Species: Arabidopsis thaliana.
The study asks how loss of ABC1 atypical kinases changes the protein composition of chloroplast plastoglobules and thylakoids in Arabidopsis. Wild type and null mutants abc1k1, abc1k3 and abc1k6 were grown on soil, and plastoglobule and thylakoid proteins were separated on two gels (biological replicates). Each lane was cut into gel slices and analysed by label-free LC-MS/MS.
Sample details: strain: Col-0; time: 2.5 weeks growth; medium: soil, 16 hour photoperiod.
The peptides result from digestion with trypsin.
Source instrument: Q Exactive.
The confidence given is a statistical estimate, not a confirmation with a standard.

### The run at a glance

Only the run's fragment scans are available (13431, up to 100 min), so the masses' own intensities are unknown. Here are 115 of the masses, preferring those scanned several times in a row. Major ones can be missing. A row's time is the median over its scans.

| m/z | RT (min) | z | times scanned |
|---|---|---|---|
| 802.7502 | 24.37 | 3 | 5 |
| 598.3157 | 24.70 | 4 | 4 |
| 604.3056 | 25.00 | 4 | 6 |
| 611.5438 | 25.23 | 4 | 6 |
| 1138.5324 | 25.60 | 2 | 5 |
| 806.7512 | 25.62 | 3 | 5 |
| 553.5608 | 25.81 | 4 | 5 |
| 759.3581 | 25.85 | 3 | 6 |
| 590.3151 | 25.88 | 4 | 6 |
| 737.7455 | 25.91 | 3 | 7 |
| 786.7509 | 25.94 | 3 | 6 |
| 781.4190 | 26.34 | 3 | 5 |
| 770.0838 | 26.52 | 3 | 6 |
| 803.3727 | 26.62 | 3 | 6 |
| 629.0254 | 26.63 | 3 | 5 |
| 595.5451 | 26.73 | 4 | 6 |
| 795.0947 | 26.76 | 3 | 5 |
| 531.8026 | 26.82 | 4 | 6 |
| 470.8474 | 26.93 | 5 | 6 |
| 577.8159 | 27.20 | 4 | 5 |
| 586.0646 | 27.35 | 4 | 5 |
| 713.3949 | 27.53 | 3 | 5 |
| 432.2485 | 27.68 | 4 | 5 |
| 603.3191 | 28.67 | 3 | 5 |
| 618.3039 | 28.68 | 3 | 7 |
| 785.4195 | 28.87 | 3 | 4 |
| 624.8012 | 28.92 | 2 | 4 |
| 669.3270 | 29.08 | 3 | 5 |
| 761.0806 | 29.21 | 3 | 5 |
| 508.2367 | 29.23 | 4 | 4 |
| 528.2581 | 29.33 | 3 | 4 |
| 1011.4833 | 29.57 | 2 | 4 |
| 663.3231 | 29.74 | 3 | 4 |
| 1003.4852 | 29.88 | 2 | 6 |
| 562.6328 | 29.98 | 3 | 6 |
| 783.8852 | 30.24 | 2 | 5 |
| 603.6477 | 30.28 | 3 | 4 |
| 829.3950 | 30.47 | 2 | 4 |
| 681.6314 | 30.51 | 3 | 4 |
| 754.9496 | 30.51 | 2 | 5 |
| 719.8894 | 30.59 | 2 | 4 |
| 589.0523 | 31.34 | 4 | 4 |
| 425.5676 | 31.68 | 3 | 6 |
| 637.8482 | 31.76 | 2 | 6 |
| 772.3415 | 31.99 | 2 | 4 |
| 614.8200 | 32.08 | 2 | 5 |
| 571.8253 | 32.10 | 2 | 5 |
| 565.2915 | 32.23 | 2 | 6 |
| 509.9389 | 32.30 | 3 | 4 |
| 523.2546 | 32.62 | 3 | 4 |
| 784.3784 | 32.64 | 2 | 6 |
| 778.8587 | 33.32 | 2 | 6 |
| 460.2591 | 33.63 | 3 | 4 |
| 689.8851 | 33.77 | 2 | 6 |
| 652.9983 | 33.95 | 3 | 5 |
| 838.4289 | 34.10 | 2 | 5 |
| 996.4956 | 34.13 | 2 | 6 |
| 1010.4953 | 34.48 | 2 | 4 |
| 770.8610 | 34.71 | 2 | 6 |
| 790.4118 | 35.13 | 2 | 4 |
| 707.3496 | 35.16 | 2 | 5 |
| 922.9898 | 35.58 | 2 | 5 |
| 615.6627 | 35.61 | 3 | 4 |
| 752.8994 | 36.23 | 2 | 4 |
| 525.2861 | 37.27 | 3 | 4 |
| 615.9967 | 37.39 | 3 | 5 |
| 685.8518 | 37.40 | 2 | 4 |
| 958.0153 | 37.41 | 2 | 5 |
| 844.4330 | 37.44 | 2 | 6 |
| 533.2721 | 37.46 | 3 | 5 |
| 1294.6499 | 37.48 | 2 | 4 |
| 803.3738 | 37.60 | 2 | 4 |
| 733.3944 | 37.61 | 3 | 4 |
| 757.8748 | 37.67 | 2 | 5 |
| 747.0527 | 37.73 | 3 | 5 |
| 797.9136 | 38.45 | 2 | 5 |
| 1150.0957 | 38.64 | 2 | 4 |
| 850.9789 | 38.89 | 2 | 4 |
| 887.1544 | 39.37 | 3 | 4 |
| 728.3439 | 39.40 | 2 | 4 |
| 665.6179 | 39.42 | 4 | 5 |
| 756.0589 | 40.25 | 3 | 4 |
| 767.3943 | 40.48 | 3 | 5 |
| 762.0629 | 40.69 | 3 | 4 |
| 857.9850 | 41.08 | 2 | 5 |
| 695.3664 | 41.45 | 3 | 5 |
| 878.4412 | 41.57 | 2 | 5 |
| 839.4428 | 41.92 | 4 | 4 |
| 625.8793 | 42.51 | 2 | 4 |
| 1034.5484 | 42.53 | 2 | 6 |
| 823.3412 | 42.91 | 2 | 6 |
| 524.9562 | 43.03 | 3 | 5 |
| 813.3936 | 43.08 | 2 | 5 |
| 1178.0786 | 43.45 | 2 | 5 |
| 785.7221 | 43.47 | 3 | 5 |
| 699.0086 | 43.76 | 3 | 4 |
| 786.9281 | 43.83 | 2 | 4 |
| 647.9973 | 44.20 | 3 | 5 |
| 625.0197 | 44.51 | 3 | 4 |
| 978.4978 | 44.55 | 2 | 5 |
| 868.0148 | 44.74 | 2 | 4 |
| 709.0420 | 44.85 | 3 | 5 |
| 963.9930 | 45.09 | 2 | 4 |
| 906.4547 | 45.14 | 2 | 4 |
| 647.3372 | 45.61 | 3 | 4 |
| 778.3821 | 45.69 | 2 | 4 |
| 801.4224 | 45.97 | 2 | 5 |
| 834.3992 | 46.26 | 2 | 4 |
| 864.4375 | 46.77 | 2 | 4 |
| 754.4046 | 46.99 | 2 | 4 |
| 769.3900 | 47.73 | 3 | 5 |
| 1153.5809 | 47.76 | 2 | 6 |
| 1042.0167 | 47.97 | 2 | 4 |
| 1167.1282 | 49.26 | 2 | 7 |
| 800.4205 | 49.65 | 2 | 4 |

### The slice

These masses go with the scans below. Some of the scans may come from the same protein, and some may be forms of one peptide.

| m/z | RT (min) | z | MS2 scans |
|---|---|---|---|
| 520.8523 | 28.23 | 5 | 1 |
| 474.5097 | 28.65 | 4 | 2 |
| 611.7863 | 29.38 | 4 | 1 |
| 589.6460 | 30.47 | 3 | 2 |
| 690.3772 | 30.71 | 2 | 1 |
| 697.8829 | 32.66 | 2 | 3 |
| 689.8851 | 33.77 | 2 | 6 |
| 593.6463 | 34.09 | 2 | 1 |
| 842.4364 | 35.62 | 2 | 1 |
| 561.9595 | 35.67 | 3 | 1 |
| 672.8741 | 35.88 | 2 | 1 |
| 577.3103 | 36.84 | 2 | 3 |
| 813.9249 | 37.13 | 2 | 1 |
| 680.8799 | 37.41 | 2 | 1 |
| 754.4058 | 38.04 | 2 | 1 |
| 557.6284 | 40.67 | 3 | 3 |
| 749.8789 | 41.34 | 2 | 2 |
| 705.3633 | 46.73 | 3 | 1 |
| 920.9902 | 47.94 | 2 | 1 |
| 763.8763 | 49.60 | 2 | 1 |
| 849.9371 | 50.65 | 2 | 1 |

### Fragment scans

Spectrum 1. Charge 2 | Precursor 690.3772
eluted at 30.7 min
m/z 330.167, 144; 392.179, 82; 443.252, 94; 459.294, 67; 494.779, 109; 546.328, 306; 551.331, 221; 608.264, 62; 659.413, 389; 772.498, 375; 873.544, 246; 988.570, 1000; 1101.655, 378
Leading candidate: YDLN[Deamidated]TIISSKPK, high, 99%
Source protein: Oxygen-evolving enhancer protein 3-1, chloroplastic (PSBQ1, Q9XFT3)
Assignments: y4 at 459.29, y5 at 546.33, y6 at 659.41, y7 at 772.50, y8 at 873.54, y9 at 988.57, y10 at 1101.66, y10 2+ at 551.33, b3 at 392.18, b5 at 608.26, int. LN[Deamidated]T at 330.17, int. LN[Deamidated]TI at 443.25

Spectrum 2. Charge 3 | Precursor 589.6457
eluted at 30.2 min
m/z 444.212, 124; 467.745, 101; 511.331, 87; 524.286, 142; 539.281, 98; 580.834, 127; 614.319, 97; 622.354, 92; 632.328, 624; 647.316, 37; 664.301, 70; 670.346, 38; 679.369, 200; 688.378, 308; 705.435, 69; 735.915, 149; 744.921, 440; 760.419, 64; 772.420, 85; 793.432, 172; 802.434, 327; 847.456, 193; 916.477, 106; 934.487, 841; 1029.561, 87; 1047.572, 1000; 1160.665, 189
Leading candidate: YDLNTIISSKP[Oxidation]KDEK, medium, 70%; else another sequence or form, very low, 30%
Source protein: Oxygen-evolving enhancer protein 3-1, chloroplastic (PSBQ1, Q9XFT3), if the peptide is right
Assignments: y5 at 632.33, y6 at 760.42, y7 at 847.46, y8 at 934.49, y8 2+ at 467.75, y9 at 1047.57, y9 2+ at 524.29, y10 at 1160.67, y10 2+ at 580.83, y12 2+ at 688.38, y13 2+ at 744.92, y14 2+ at 802.43, y5-H2O at 614.32, y8-H2O at 916.48, y9-H2O at 1029.56, y11-H2O 2+ at 622.35, y12-H2O 2+ at 679.37, y13-H2O 2+ at 735.92, y14-H2O 2+ at 793.43, int. DLNT at 444.21

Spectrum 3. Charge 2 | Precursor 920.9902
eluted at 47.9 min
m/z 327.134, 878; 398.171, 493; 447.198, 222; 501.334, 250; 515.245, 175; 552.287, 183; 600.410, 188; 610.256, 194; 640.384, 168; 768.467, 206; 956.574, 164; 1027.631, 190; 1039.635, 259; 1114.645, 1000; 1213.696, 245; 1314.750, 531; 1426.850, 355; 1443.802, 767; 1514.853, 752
Leading candidate: YYAETVSALNEVLAKLG, high, 99%
Source protein: Oxygen-evolving enhancer protein 3-1, chloroplastic (PSBQ1, Q9XFT3)
Assignments: y5 at 501.33, y6 at 600.41, y9 at 956.57, y10 at 1027.63, y11 at 1114.65, y12 at 1213.70, y13 at 1314.75, y14 at 1443.80, y15 at 1514.85, b2 at 327.13, b3 at 398.17, b5-H2O at 610.26

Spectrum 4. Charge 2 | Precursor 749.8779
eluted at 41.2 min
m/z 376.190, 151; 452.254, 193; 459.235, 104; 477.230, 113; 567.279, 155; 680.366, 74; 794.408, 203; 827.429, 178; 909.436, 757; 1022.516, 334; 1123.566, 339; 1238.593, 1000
Leading candidate: LFDTIDNLDYAAK, high, 99%
Source protein: Oxygen-evolving enhancer protein 3-1, chloroplastic (PSBQ1, Q9XFT3)
Assignments: y4 at 452.25, y5 at 567.28, y6 at 680.37, y7 at 794.41, y8 at 909.44, y9 at 1022.52, y10 at 1123.57, y11 at 1238.59, b3 at 376.19, b4 at 477.23

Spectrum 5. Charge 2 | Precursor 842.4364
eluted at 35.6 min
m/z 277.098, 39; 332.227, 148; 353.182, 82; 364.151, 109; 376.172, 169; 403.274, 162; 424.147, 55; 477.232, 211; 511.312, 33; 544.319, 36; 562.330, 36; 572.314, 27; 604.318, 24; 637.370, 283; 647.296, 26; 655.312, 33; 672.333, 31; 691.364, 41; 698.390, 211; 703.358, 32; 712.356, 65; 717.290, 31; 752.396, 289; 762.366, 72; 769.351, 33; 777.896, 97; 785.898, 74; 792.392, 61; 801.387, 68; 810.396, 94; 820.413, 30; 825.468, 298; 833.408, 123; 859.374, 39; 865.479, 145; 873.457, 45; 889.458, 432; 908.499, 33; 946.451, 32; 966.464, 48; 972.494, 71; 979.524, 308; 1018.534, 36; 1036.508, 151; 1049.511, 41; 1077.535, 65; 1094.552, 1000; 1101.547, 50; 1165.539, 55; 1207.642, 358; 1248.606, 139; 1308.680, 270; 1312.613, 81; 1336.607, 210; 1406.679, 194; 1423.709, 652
Compared with scan 4, this peptide measures about 185.12 Da heavier. Recurring here: scan 4's b4. Moved by the same mass: that scan's y4 to 637.37 (y5 here), y5 to 752.40 (y6 here), y6 to 865.48 (y7 here), y7 to 979.52 (y8 here), y8 to 1094.55 (y9 here).
Leading candidate: LFDTIDNLDYAAK[Carbamidomethyl]K, medium, 70%; else LFDTIDNLDYAAKK[Carbamidomethyl], very low, 5%; else another sequence or form, very low, 25%
The fragments leave the site open.
Source protein: Oxygen-evolving enhancer protein 3-1, chloroplastic (PSBQ1, Q9XFT3), if the peptide is right
Assignments, assuming the first: y2 at 332.23, y5 at 637.37, y6 at 752.40, y7 at 865.48, y8 at 979.52, y9 at 1094.55, y10 at 1207.64, y10 2+ at 604.32, y11 at 1308.68, y12 at 1423.71, y12 2+ at 712.36, y13 2+ at 785.90, b4 at 477.23, y9-NH3 at 1077.54, y12-NH3 at 1406.68, y12-H2O 2+ at 703.36, b5-H2O at 572.31, b7-H2O at 801.39, int. FDT at 364.15

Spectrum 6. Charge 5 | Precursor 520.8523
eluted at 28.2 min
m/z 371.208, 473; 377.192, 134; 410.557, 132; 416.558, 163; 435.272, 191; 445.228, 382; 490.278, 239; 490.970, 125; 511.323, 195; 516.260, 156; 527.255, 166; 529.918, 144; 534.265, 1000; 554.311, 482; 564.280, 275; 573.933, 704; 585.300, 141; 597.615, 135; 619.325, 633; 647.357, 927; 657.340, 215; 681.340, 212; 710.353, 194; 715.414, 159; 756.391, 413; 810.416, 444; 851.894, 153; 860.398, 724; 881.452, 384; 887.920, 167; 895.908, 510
Leading candidate: RYGLEHKENFSGEGDAYIYHSK, high, 99%
Source protein: Probable NADH dehydrogenase [ubiquinone] 1 alpha subcomplex subunit 12 (At3g03100, Q9M9M9)
Assignments: y3 at 371.21, y4 at 534.27, y5 at 647.36, y6 at 810.42, y7 at 881.45, y9 2+ at 527.26, y14 3+ at 529.92, b3 at 377.19, b4 at 490.28, b5 at 619.33, b6 at 756.39, b9 2+ at 564.28, b11 2+ at 681.34, b15 2+ at 860.40, b15 3+ at 573.93, b16 2+ at 895.91, b16 3+ at 597.62, y4-H2O at 516.26, b15-NH3 2+ at 851.89

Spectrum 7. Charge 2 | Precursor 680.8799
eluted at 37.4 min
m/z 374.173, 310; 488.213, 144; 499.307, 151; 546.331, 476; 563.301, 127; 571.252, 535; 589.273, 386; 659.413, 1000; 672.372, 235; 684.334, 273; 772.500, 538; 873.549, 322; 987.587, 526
Leading candidate: YD[Dehydrated]LNTIISSKPK, low, 40%; else another sequence or form, low, 60%
Source protein: Oxygen-evolving enhancer protein 3-1, chloroplastic (PSBQ1, Q9XFT3), if the peptide is right
Assignments: y5 at 546.33, y6 at 659.41, y7 at 772.50, y8 at 873.55, y9 at 987.59, b3 at 374.17, b4 at 488.21, b5 at 589.27, b5-H2O at 571.25, b6-H2O at 684.33, p-NH3 2+ at 672.37

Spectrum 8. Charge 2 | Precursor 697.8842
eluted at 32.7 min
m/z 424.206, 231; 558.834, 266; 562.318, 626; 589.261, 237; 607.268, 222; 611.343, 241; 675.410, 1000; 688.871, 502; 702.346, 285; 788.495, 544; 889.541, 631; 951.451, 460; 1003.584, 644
Leading candidate: YDLNTIISSKP[Oxidation]K, medium, 70%; else another sequence or form, very low, 30%
Source protein: Oxygen-evolving enhancer protein 3-1, chloroplastic (PSBQ1, Q9XFT3), if the peptide is right
Assignments: y5 at 562.32, y6 at 675.41, y7 at 788.50, y8 at 889.54, y9 at 1003.58, y10 2+ at 558.83, b5 at 607.27, b5-H2O at 589.26, b6-H2O at 702.35, p-H2O 2+ at 688.87

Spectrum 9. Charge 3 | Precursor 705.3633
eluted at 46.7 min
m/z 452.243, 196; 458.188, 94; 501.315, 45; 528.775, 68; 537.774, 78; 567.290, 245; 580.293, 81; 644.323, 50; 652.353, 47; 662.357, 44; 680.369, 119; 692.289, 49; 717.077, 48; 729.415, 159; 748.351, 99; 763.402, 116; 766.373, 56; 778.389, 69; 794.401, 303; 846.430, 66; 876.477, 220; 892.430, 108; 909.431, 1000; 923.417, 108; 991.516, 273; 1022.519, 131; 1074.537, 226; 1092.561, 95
Leading candidate: DLTTK[Carbamidomethyl]LFDTIDNLDYAAK, very low, 30%; else [Carbamidomethyl]-DLTTKLFDTIDNLDYAAK, very low, 5%; else another sequence or form, medium, 65%
The fragments leave the site open.
Source protein: Oxygen-evolving enhancer protein 3-1, chloroplastic (PSBQ1, Q9XFT3), if the peptide is right
Assignments, assuming the first: y4 at 452.24, y6 at 680.37, y7 at 794.40, y8 at 909.43, y9 at 1022.52, b6 at 729.42, b7 at 876.48, b8 at 991.52, b9 at 1092.56, y6-H2O at 662.36, b9-H2O at 1074.54, b9-H2O 2+ at 537.77, int. DNLD at 458.19

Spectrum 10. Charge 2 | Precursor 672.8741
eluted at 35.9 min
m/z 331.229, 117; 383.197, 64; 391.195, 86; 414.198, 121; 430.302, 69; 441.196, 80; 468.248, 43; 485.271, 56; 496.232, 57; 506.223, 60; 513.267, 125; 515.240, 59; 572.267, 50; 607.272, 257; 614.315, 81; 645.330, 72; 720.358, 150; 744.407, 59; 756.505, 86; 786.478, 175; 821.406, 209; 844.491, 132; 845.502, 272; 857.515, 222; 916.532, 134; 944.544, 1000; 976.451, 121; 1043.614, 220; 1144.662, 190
Leading candidate: AETVSALNEVLAK, high, 99%
Source protein: Oxygen-evolving enhancer protein 3-1, chloroplastic (PSBQ1, Q9XFT3)
Assignments: y3 at 331.23, y4 at 430.30, y7 at 786.48, y8 at 857.52, y9 at 944.54, y10 at 1043.61, y11 at 1144.66, b4-H2O at 383.20

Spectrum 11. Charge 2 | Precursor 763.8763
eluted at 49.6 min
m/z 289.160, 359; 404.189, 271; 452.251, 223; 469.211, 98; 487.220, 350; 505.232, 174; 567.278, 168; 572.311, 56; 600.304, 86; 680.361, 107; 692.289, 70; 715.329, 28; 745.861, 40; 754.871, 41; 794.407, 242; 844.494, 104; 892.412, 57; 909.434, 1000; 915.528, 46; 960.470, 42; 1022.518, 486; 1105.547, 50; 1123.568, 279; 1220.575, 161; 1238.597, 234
Relative to scan 4, the neutral mass is about 28.00 Da heavier. Shared peaks include scan 4's y4, y5, y6, y7, y8, y9, y10 and y11. Shifted by that mass: scan 4's b4 to 505.23.
Leading candidate: [Formyl]-LFDTIDNLDYAAK, fairly high, 90%
Source protein: Oxygen-evolving enhancer protein 3-1, chloroplastic (PSBQ1, Q9XFT3)
Assignments: y4 at 452.25, y5 at 567.28, y6 at 680.36, y7 at 794.41, y8 at 909.43, y9 at 1022.52, y10 at 1123.57, y11 at 1238.60, b2 at 289.16, b4 at 505.23, b8 at 960.47, y8-NH3 at 892.41, y10-H2O at 1105.55, y11-H2O at 1220.58, b4-H2O at 487.22, b5-H2O at 600.30, b6-H2O at 715.33, p-H2O 2+ at 754.87

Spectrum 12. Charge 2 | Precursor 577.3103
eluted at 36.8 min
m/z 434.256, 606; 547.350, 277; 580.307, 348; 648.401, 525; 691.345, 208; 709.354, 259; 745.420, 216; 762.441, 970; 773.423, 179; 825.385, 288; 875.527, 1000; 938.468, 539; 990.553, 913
Leading candidate: YDLNTIISSK, high, 99%
Source protein: Oxygen-evolving enhancer protein 3-1, chloroplastic (PSBQ1, Q9XFT3)
Assignments: y5 at 547.35, y6 at 648.40, y7 at 762.44, y8 at 875.53, y9 at 990.55, y7-NH3 at 745.42

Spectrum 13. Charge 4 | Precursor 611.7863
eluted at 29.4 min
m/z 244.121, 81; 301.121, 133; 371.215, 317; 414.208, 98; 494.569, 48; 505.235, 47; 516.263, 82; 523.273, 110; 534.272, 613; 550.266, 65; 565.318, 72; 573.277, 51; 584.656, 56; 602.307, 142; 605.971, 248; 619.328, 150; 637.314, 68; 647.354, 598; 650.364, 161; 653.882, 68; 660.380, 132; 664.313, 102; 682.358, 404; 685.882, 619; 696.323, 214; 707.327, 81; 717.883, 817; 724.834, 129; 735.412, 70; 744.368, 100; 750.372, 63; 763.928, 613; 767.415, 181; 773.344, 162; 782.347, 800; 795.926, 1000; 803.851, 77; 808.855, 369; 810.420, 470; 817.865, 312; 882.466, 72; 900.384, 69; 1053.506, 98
Relative to scan 6, the neutral mass is about 156.11 Da lighter. Shared peaks include scan 6's y4, y5 and y6. Shifted by that mass, divided by the ion's charge: that scan's b15 2+ to 782.35 (b14 2+ here), b16 2+ to 817.87 (b15 2+ here).
Leading candidate: YGLEHKENFSGEGDAYIYHSK, fairly high, 90%
Source protein: Probable NADH dehydrogenase [ubiquinone] 1 alpha subcomplex subunit 12 (At3g03100, Q9M9M9)
Assignments: y4 at 534.27, y5 at 647.35, y6 at 810.42, y9 at 1053.51, b12 2+ at 696.32, b13 2+ at 724.83, b14 2+ at 782.35, b15 2+ at 817.87, y4-H2O at 516.26, b14-H2O 2+ at 773.34, b15-H2O 2+ at 808.86

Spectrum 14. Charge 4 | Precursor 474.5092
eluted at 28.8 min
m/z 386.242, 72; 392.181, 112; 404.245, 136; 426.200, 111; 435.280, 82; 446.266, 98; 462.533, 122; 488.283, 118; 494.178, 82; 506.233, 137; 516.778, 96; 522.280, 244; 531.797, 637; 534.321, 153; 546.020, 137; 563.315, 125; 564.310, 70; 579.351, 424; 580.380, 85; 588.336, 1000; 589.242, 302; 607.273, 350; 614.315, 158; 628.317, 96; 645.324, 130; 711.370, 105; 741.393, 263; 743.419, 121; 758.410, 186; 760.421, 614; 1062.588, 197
Leading candidate: YDLNTIISSKP[Oxidation]KDEKK, medium, 70%; else another sequence or form, very low, 30%
Source protein: Oxygen-evolving enhancer protein 3-1, chloroplastic (PSBQ1, Q9XFT3), if the peptide is right
Assignments: y3 at 404.25, y6 at 760.42, y8 2+ at 488.28, y9 at 1062.59, y9 2+ at 531.80, y10 2+ at 588.34, b3 at 392.18, b4 at 506.23, b5 at 607.27, y3-H2O at 386.24, y13-H2O 2+ at 743.42, int. P[Oxidation]KDEK at 614.32

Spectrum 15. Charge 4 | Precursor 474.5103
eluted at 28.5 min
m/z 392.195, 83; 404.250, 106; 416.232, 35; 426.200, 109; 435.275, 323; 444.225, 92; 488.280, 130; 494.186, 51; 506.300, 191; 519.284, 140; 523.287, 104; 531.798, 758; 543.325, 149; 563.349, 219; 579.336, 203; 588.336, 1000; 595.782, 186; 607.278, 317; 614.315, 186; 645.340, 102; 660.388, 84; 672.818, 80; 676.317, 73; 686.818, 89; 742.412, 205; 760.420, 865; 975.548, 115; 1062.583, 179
Leading candidate: YDLNTIISSKP[Oxidation]KDEKK, low, 40%; else another sequence or form, low, 60%
Source protein: Oxygen-evolving enhancer protein 3-1, chloroplastic (PSBQ1, Q9XFT3), if the peptide is right
Assignments: y3 at 404.25, y4 at 519.28, y6 at 760.42, y8 at 975.55, y8 2+ at 488.28, y9 at 1062.58, y9 2+ at 531.80, y10 2+ at 588.34, b5 at 607.28, y6-H2O at 742.41, y9-NH3 2+ at 523.29, y10-H2O 2+ at 579.34, int. P[Oxidation]KDEK at 614.32

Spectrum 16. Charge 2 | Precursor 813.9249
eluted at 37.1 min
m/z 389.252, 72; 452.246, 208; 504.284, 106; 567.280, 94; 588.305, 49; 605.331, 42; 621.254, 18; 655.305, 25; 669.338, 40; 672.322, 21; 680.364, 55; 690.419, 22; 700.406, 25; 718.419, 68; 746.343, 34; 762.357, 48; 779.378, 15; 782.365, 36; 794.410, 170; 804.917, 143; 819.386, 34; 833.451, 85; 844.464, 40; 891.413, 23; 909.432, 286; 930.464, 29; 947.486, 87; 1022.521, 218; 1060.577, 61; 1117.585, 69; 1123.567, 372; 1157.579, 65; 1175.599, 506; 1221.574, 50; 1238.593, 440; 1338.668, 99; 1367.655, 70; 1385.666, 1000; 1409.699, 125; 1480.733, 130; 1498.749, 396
Compared with scan 4, this peptide measures about 128.09 Da heavier. Recurring here: scan 4's y4, y5, y6, y7, y8, y9, y10 and y11. Shifted by that mass: scan 4's b3 to 504.28 (b4 here), b4 to 605.33 (b5 here).
Leading candidate: KLFDTIDNLDYAAK, high, 99%
Source protein: Oxygen-evolving enhancer protein 3-1, chloroplastic (PSBQ1, Q9XFT3)
Assignments: y4 at 452.25, y5 at 567.28, y6 at 680.36, y7 at 794.41, y8 at 909.43, y9 at 1022.52, y10 at 1123.57, y11 at 1238.59, y12 at 1385.67, y13 at 1498.75, b3 at 389.25, b4 at 504.28, b5 at 605.33, b6 at 718.42, b7 at 833.45, b8 at 947.49, b9 at 1060.58, b10 at 1175.60, b10 2+ at 588.31, b11 at 1338.67, b12 at 1409.70, b13 at 1480.73, y11-NH3 at 1221.57, y12-H2O at 1367.66, b6-H2O at 700.41, b8-NH3 at 930.46, b10-H2O at 1157.58, a6 at 690.42, p-H2O 2+ at 804.92

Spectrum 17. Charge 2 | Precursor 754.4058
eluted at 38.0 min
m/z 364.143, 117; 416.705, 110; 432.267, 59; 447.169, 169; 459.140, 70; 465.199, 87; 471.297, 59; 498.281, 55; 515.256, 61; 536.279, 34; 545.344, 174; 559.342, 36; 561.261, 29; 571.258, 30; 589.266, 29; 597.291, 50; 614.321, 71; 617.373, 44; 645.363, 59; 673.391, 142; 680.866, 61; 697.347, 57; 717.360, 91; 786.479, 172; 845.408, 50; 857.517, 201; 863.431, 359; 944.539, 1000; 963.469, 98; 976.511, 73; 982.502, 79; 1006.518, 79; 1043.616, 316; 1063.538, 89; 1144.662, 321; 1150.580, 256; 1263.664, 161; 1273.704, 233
Compared with scan 10, the neutral mass is about 163.06 Da heavier. Shared peaks include scan 10's y7, y8, y9, y10 and y11.
Leading candidate: YAETVSALNEVLAK, high, 99%
Source protein: Oxygen-evolving enhancer protein 3-1, chloroplastic (PSBQ1, Q9XFT3)
Assignments: y5 at 559.34, y6 at 673.39, y7 at 786.48, y8 at 857.52, y9 at 944.54, y10 at 1043.62, y11 at 1144.66, y12 at 1273.70, b4 at 465.20

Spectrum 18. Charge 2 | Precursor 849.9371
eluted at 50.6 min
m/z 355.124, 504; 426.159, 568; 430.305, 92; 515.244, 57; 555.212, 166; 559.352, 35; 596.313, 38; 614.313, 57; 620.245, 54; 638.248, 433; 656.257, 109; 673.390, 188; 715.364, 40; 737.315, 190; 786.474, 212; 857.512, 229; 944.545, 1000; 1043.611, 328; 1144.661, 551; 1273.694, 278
Relative to scan 17, the neutral mass is about 191.06 Da heavier. Shared peaks include that scan's y5, y6, y7, y8, y9, y10, y11 and y12. Moved by the same mass: that scan's b4 to 656.26 (b5 here).
Leading candidate: [Formyl]-YYAETVSALNEVLAK, fairly high, 90%
Source protein: Oxygen-evolving enhancer protein 3-1, chloroplastic (PSBQ1, Q9XFT3)
Assignments: y4 at 430.31, y5 at 559.35, y6 at 673.39, y7 at 786.47, y8 at 857.51, y9 at 944.55, y10 at 1043.61, y11 at 1144.66, y12 at 1273.69, b4 at 555.21, b5 at 656.26, b5-H2O at 638.25, b6-H2O at 737.32

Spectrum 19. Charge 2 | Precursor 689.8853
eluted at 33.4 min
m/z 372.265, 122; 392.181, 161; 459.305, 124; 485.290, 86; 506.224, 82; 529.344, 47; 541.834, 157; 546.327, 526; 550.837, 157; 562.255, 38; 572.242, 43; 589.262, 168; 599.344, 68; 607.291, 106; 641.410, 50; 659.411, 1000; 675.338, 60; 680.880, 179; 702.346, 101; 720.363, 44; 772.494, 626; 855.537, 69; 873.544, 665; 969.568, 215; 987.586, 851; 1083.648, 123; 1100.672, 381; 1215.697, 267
Compared with scan 1, the neutral mass is about 0.98 Da lighter. The peaks in common include scan 1's b3, y5, y6, y7 and y8. Moved by the same mass, divided by the ion's charge: scan 1's y9 to 987.59, y10 to 1100.67, y10 2+ to 550.84.
Leading candidate: YDLNTIISSKPK, high, 99%
Source protein: Oxygen-evolving enhancer protein 3-1, chloroplastic (PSBQ1, Q9XFT3)
Assignments: y3 at 372.27, y5 at 546.33, y6 at 659.41, y7 at 772.49, y8 at 873.54, y9 at 987.59, y10 at 1100.67, y10 2+ at 550.84, y11 at 1215.70, b3 at 392.18, b4 at 506.22, b6 at 720.36, y8-H2O at 855.54, y9-H2O at 969.57, y9-H2O 2+ at 485.29, y10-NH3 at 1083.65, y10-H2O 2+ at 541.83, y11-H2O 2+ at 599.34, b5-H2O at 589.26, b6-H2O at 702.35, p-H2O 2+ at 680.88

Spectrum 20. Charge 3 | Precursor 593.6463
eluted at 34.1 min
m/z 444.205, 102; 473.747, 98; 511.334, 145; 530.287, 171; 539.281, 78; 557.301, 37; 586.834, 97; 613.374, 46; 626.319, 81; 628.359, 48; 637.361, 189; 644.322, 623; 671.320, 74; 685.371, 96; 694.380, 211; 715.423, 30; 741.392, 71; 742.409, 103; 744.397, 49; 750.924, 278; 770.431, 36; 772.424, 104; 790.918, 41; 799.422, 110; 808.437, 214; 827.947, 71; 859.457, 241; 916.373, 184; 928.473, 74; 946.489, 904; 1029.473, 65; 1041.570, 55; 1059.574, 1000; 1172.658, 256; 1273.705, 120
Relative to scan 19, the neutral mass is about 400.16 Da heavier. Moved by the same mass: that scan's y3 to 772.42 (y6 here), y5 to 946.49 (y8 here), y6 to 1059.57 (y9 here), y7 to 1172.66 (y10 here), y8 to 1273.71 (y11 here).
Leading candidate: YDLNTIISSKPK[Formyl]DEK, fairly high, 85%; else another sequence or form, very low, 15%
Source protein: Oxygen-evolving enhancer protein 3-1, chloroplastic (PSBQ1, Q9XFT3)
Assignments: y5 at 644.32, y6 at 772.42, y7 at 859.46, y8 at 946.49, y8 2+ at 473.75, y9 at 1059.57, y9 2+ at 530.29, y10 at 1172.66, y10 2+ at 586.83, y11 at 1273.71, y11 2+ at 637.36, y12 2+ at 694.38, y13 2+ at 750.92, y14 2+ at 808.44, y5-H2O at 626.32, y8-H2O at 928.47, y9-H2O at 1041.57, y11-H2O 2+ at 628.36, y12-H2O 2+ at 685.37, y13-NH3 2+ at 742.41, y14-H2O 2+ at 799.42

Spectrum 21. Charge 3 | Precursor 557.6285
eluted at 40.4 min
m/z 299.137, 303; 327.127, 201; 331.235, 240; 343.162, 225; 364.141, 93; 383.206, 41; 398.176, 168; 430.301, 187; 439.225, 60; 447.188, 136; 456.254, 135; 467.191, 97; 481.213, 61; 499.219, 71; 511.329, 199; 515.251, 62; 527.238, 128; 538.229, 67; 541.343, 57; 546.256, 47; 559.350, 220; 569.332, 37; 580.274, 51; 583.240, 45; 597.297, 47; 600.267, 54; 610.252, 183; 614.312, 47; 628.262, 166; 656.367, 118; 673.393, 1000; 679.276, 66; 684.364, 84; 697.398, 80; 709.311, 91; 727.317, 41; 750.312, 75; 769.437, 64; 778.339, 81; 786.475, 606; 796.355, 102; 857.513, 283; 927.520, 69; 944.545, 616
Against scan 18, this peptide measures about 28.00 Da lighter. The peaks in common include that scan's y4, y5, y6, y7, y8 and y9. Shifted by that mass: that scan's b5 to 628.26.
Leading candidate: YYAETVSALNEVLAK, high, 99%
Source protein: Oxygen-evolving enhancer protein 3-1, chloroplastic (PSBQ1, Q9XFT3)
Assignments: y3 at 331.24, y4 at 430.30, y5 at 559.35, y6 at 673.39, y7 at 786.48, y8 at 857.51, y9 at 944.55, b3 at 398.18, b5 at 628.26, y5-H2O at 541.34, y6-NH3 at 656.37, y7-NH3 at 769.44, y9-NH3 at 927.52, b5-H2O at 610.25, b6-H2O at 709.31, b7-H2O at 796.36, a2 at 299.14, a5 at 600.27, int. NEV at 343.16

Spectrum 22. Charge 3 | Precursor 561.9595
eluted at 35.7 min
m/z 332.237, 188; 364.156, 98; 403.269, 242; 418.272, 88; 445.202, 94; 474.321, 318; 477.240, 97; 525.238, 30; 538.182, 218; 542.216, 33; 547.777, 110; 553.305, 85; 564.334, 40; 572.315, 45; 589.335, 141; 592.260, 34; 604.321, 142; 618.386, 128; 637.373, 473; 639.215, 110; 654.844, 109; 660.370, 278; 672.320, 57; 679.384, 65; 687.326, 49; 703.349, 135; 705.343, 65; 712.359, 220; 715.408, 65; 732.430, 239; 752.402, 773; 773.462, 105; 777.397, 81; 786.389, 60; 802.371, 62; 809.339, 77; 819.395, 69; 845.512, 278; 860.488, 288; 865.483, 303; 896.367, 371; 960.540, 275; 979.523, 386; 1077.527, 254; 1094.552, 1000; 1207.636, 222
Relative to scan 4, this peptide measures about 185.12 Da heavier. Recurring here: that scan's b4. Moved by the same mass: that scan's y4 to 637.37 (y5 here), y5 to 752.40 (y6 here), y6 to 865.48 (y7 here), y7 to 979.52 (y8 here), y8 to 1094.55 (y9 here).
Leading candidate: LFDTIDNLDYAAK[Carbamidomethyl]K, medium, 70%; else LFDTIDNLDYAAKK[Carbamidomethyl], very low, 5%; else another sequence or form, very low, 25%
The fragments leave the site open.
Source protein: Oxygen-evolving enhancer protein 3-1, chloroplastic (PSBQ1, Q9XFT3), if the peptide is right
Assignments, assuming the first: y3 at 403.27, y5 at 637.37, y6 at 752.40, y7 at 865.48, y8 at 979.52, y9 at 1094.55, y9 2+ at 547.78, y10 at 1207.64, y10 2+ at 604.32, y11 2+ at 654.84, y12 2+ at 712.36, b4 at 477.24, b6 at 705.34, b7 at 819.40, y9-NH3 at 1077.53, y12-H2O 2+ at 703.35, b5-H2O at 572.32, b6-H2O at 687.33, b7-NH3 at 802.37

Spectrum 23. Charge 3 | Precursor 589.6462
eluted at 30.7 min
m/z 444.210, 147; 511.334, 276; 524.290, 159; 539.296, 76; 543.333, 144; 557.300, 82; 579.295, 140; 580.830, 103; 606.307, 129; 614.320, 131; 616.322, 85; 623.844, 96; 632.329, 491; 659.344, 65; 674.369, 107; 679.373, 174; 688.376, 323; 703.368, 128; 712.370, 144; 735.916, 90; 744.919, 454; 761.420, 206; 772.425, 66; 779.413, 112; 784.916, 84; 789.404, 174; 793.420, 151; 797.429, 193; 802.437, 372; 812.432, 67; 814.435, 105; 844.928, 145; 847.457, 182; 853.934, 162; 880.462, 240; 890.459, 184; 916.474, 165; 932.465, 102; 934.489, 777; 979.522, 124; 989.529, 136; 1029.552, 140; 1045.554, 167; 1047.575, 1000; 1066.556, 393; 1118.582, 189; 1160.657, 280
Against scan 20, this peptide measures about 12.00 Da lighter. Moved by the same mass, divided by the ion's charge: scan 20's y5 to 632.33, y7 to 847.46, y8 to 934.49, y9 to 1047.58, y9 2+ to 524.29.
Leading candidate: YDLNTIISSKP[Oxidation]KDEK, medium, 70%; else another sequence or form, very low, 30%
Source protein: Oxygen-evolving enhancer protein 3-1, chloroplastic (PSBQ1, Q9XFT3), if the peptide is right
Assignments: y5 at 632.33, y7 at 847.46, y8 at 934.49, y9 at 1047.58, y9 2+ at 524.29, y10 at 1160.66, y10 2+ at 580.83, y12 2+ at 688.38, y13 2+ at 744.92, y14 2+ at 802.44, y5-H2O at 614.32, y8-H2O at 916.47, y12-H2O 2+ at 679.37, y13-H2O 2+ at 735.92, b10-NH3 at 1118.58, b11-NH3 2+ at 616.32, int. DLNT at 444.21

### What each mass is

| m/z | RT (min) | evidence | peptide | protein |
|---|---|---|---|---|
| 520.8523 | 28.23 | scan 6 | RYGLEHKENFSGEGDAYIYHSK | At3g03100 |
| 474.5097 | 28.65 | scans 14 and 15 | YDLNTIISSKP[Oxidation]KDEKK (uncertain) | PSBQ1, if the peptide is right |
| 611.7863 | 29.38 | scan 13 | YGLEHKENFSGEGDAYIYHSK | At3g03100 |
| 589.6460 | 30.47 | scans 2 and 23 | YDLNTIISSKP[Oxidation]KDEK (uncertain) | PSBQ1, if the peptide is right |
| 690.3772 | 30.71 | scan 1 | YDLN[Deamidated]TIISSKPK | PSBQ1 |
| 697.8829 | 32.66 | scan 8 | YDLNTIISSKP[Oxidation]K (uncertain) | PSBQ1, if the peptide is right |
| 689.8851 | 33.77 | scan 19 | YDLNTIISSKPK | PSBQ1 |
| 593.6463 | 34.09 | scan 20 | YDLNTIISSKPK[Formyl]DEK | PSBQ1 |
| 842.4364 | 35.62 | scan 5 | LFDTIDNLDYAAK[Carbamidomethyl]K (uncertain) | PSBQ1, if the peptide is right |
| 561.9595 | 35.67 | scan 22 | LFDTIDNLDYAAK[Carbamidomethyl]K (uncertain) | PSBQ1, if the peptide is right |
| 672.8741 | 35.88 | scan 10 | AETVSALNEVLAK | PSBQ1 |
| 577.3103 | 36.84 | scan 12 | YDLNTIISSK | PSBQ1 |
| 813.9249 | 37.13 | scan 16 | KLFDTIDNLDYAAK | PSBQ1 |
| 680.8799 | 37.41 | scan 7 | YD[Dehydrated]LNTIISSKPK (only a guess) | PSBQ1, if the peptide is right |
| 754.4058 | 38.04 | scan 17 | YAETVSALNEVLAK | PSBQ1 |
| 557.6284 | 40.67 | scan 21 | YYAETVSALNEVLAK | PSBQ1 |
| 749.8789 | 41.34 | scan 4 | LFDTIDNLDYAAK | PSBQ1 |
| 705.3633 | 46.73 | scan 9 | DLTTK[Carbamidomethyl]LFDTIDNLDYAAK (only a guess) | PSBQ1, if the peptide is right |
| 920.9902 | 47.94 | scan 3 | YYAETVSALNEVLAKLG | PSBQ1 |
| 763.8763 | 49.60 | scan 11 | [Formyl]-LFDTIDNLDYAAK | PSBQ1 |
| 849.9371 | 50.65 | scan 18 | [Formyl]-YYAETVSALNEVLAK | PSBQ1 |

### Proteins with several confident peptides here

- Scans 1, 3, 4, 10, 11, 12, 16, 17, 18, 19, 20 and 21: 9 peptides of Oxygen-evolving enhancer protein 3-1, chloroplastic (PSBQ1, Q9XFT3). These scans cover residues 162-176, 185-198 and 208-224 of its 224 residues. Scans 2, 5, 7, 8, 9, 14, 15, 22 and 23 may belong here too.
- Scans 6 and 13: 2 peptides of Probable NADH dehydrogenase [ubiquinone] 1 alpha subcomplex subunit 12 (At3g03100, Q9M9M9). These scans cover residues 115-136 of its 159 residues.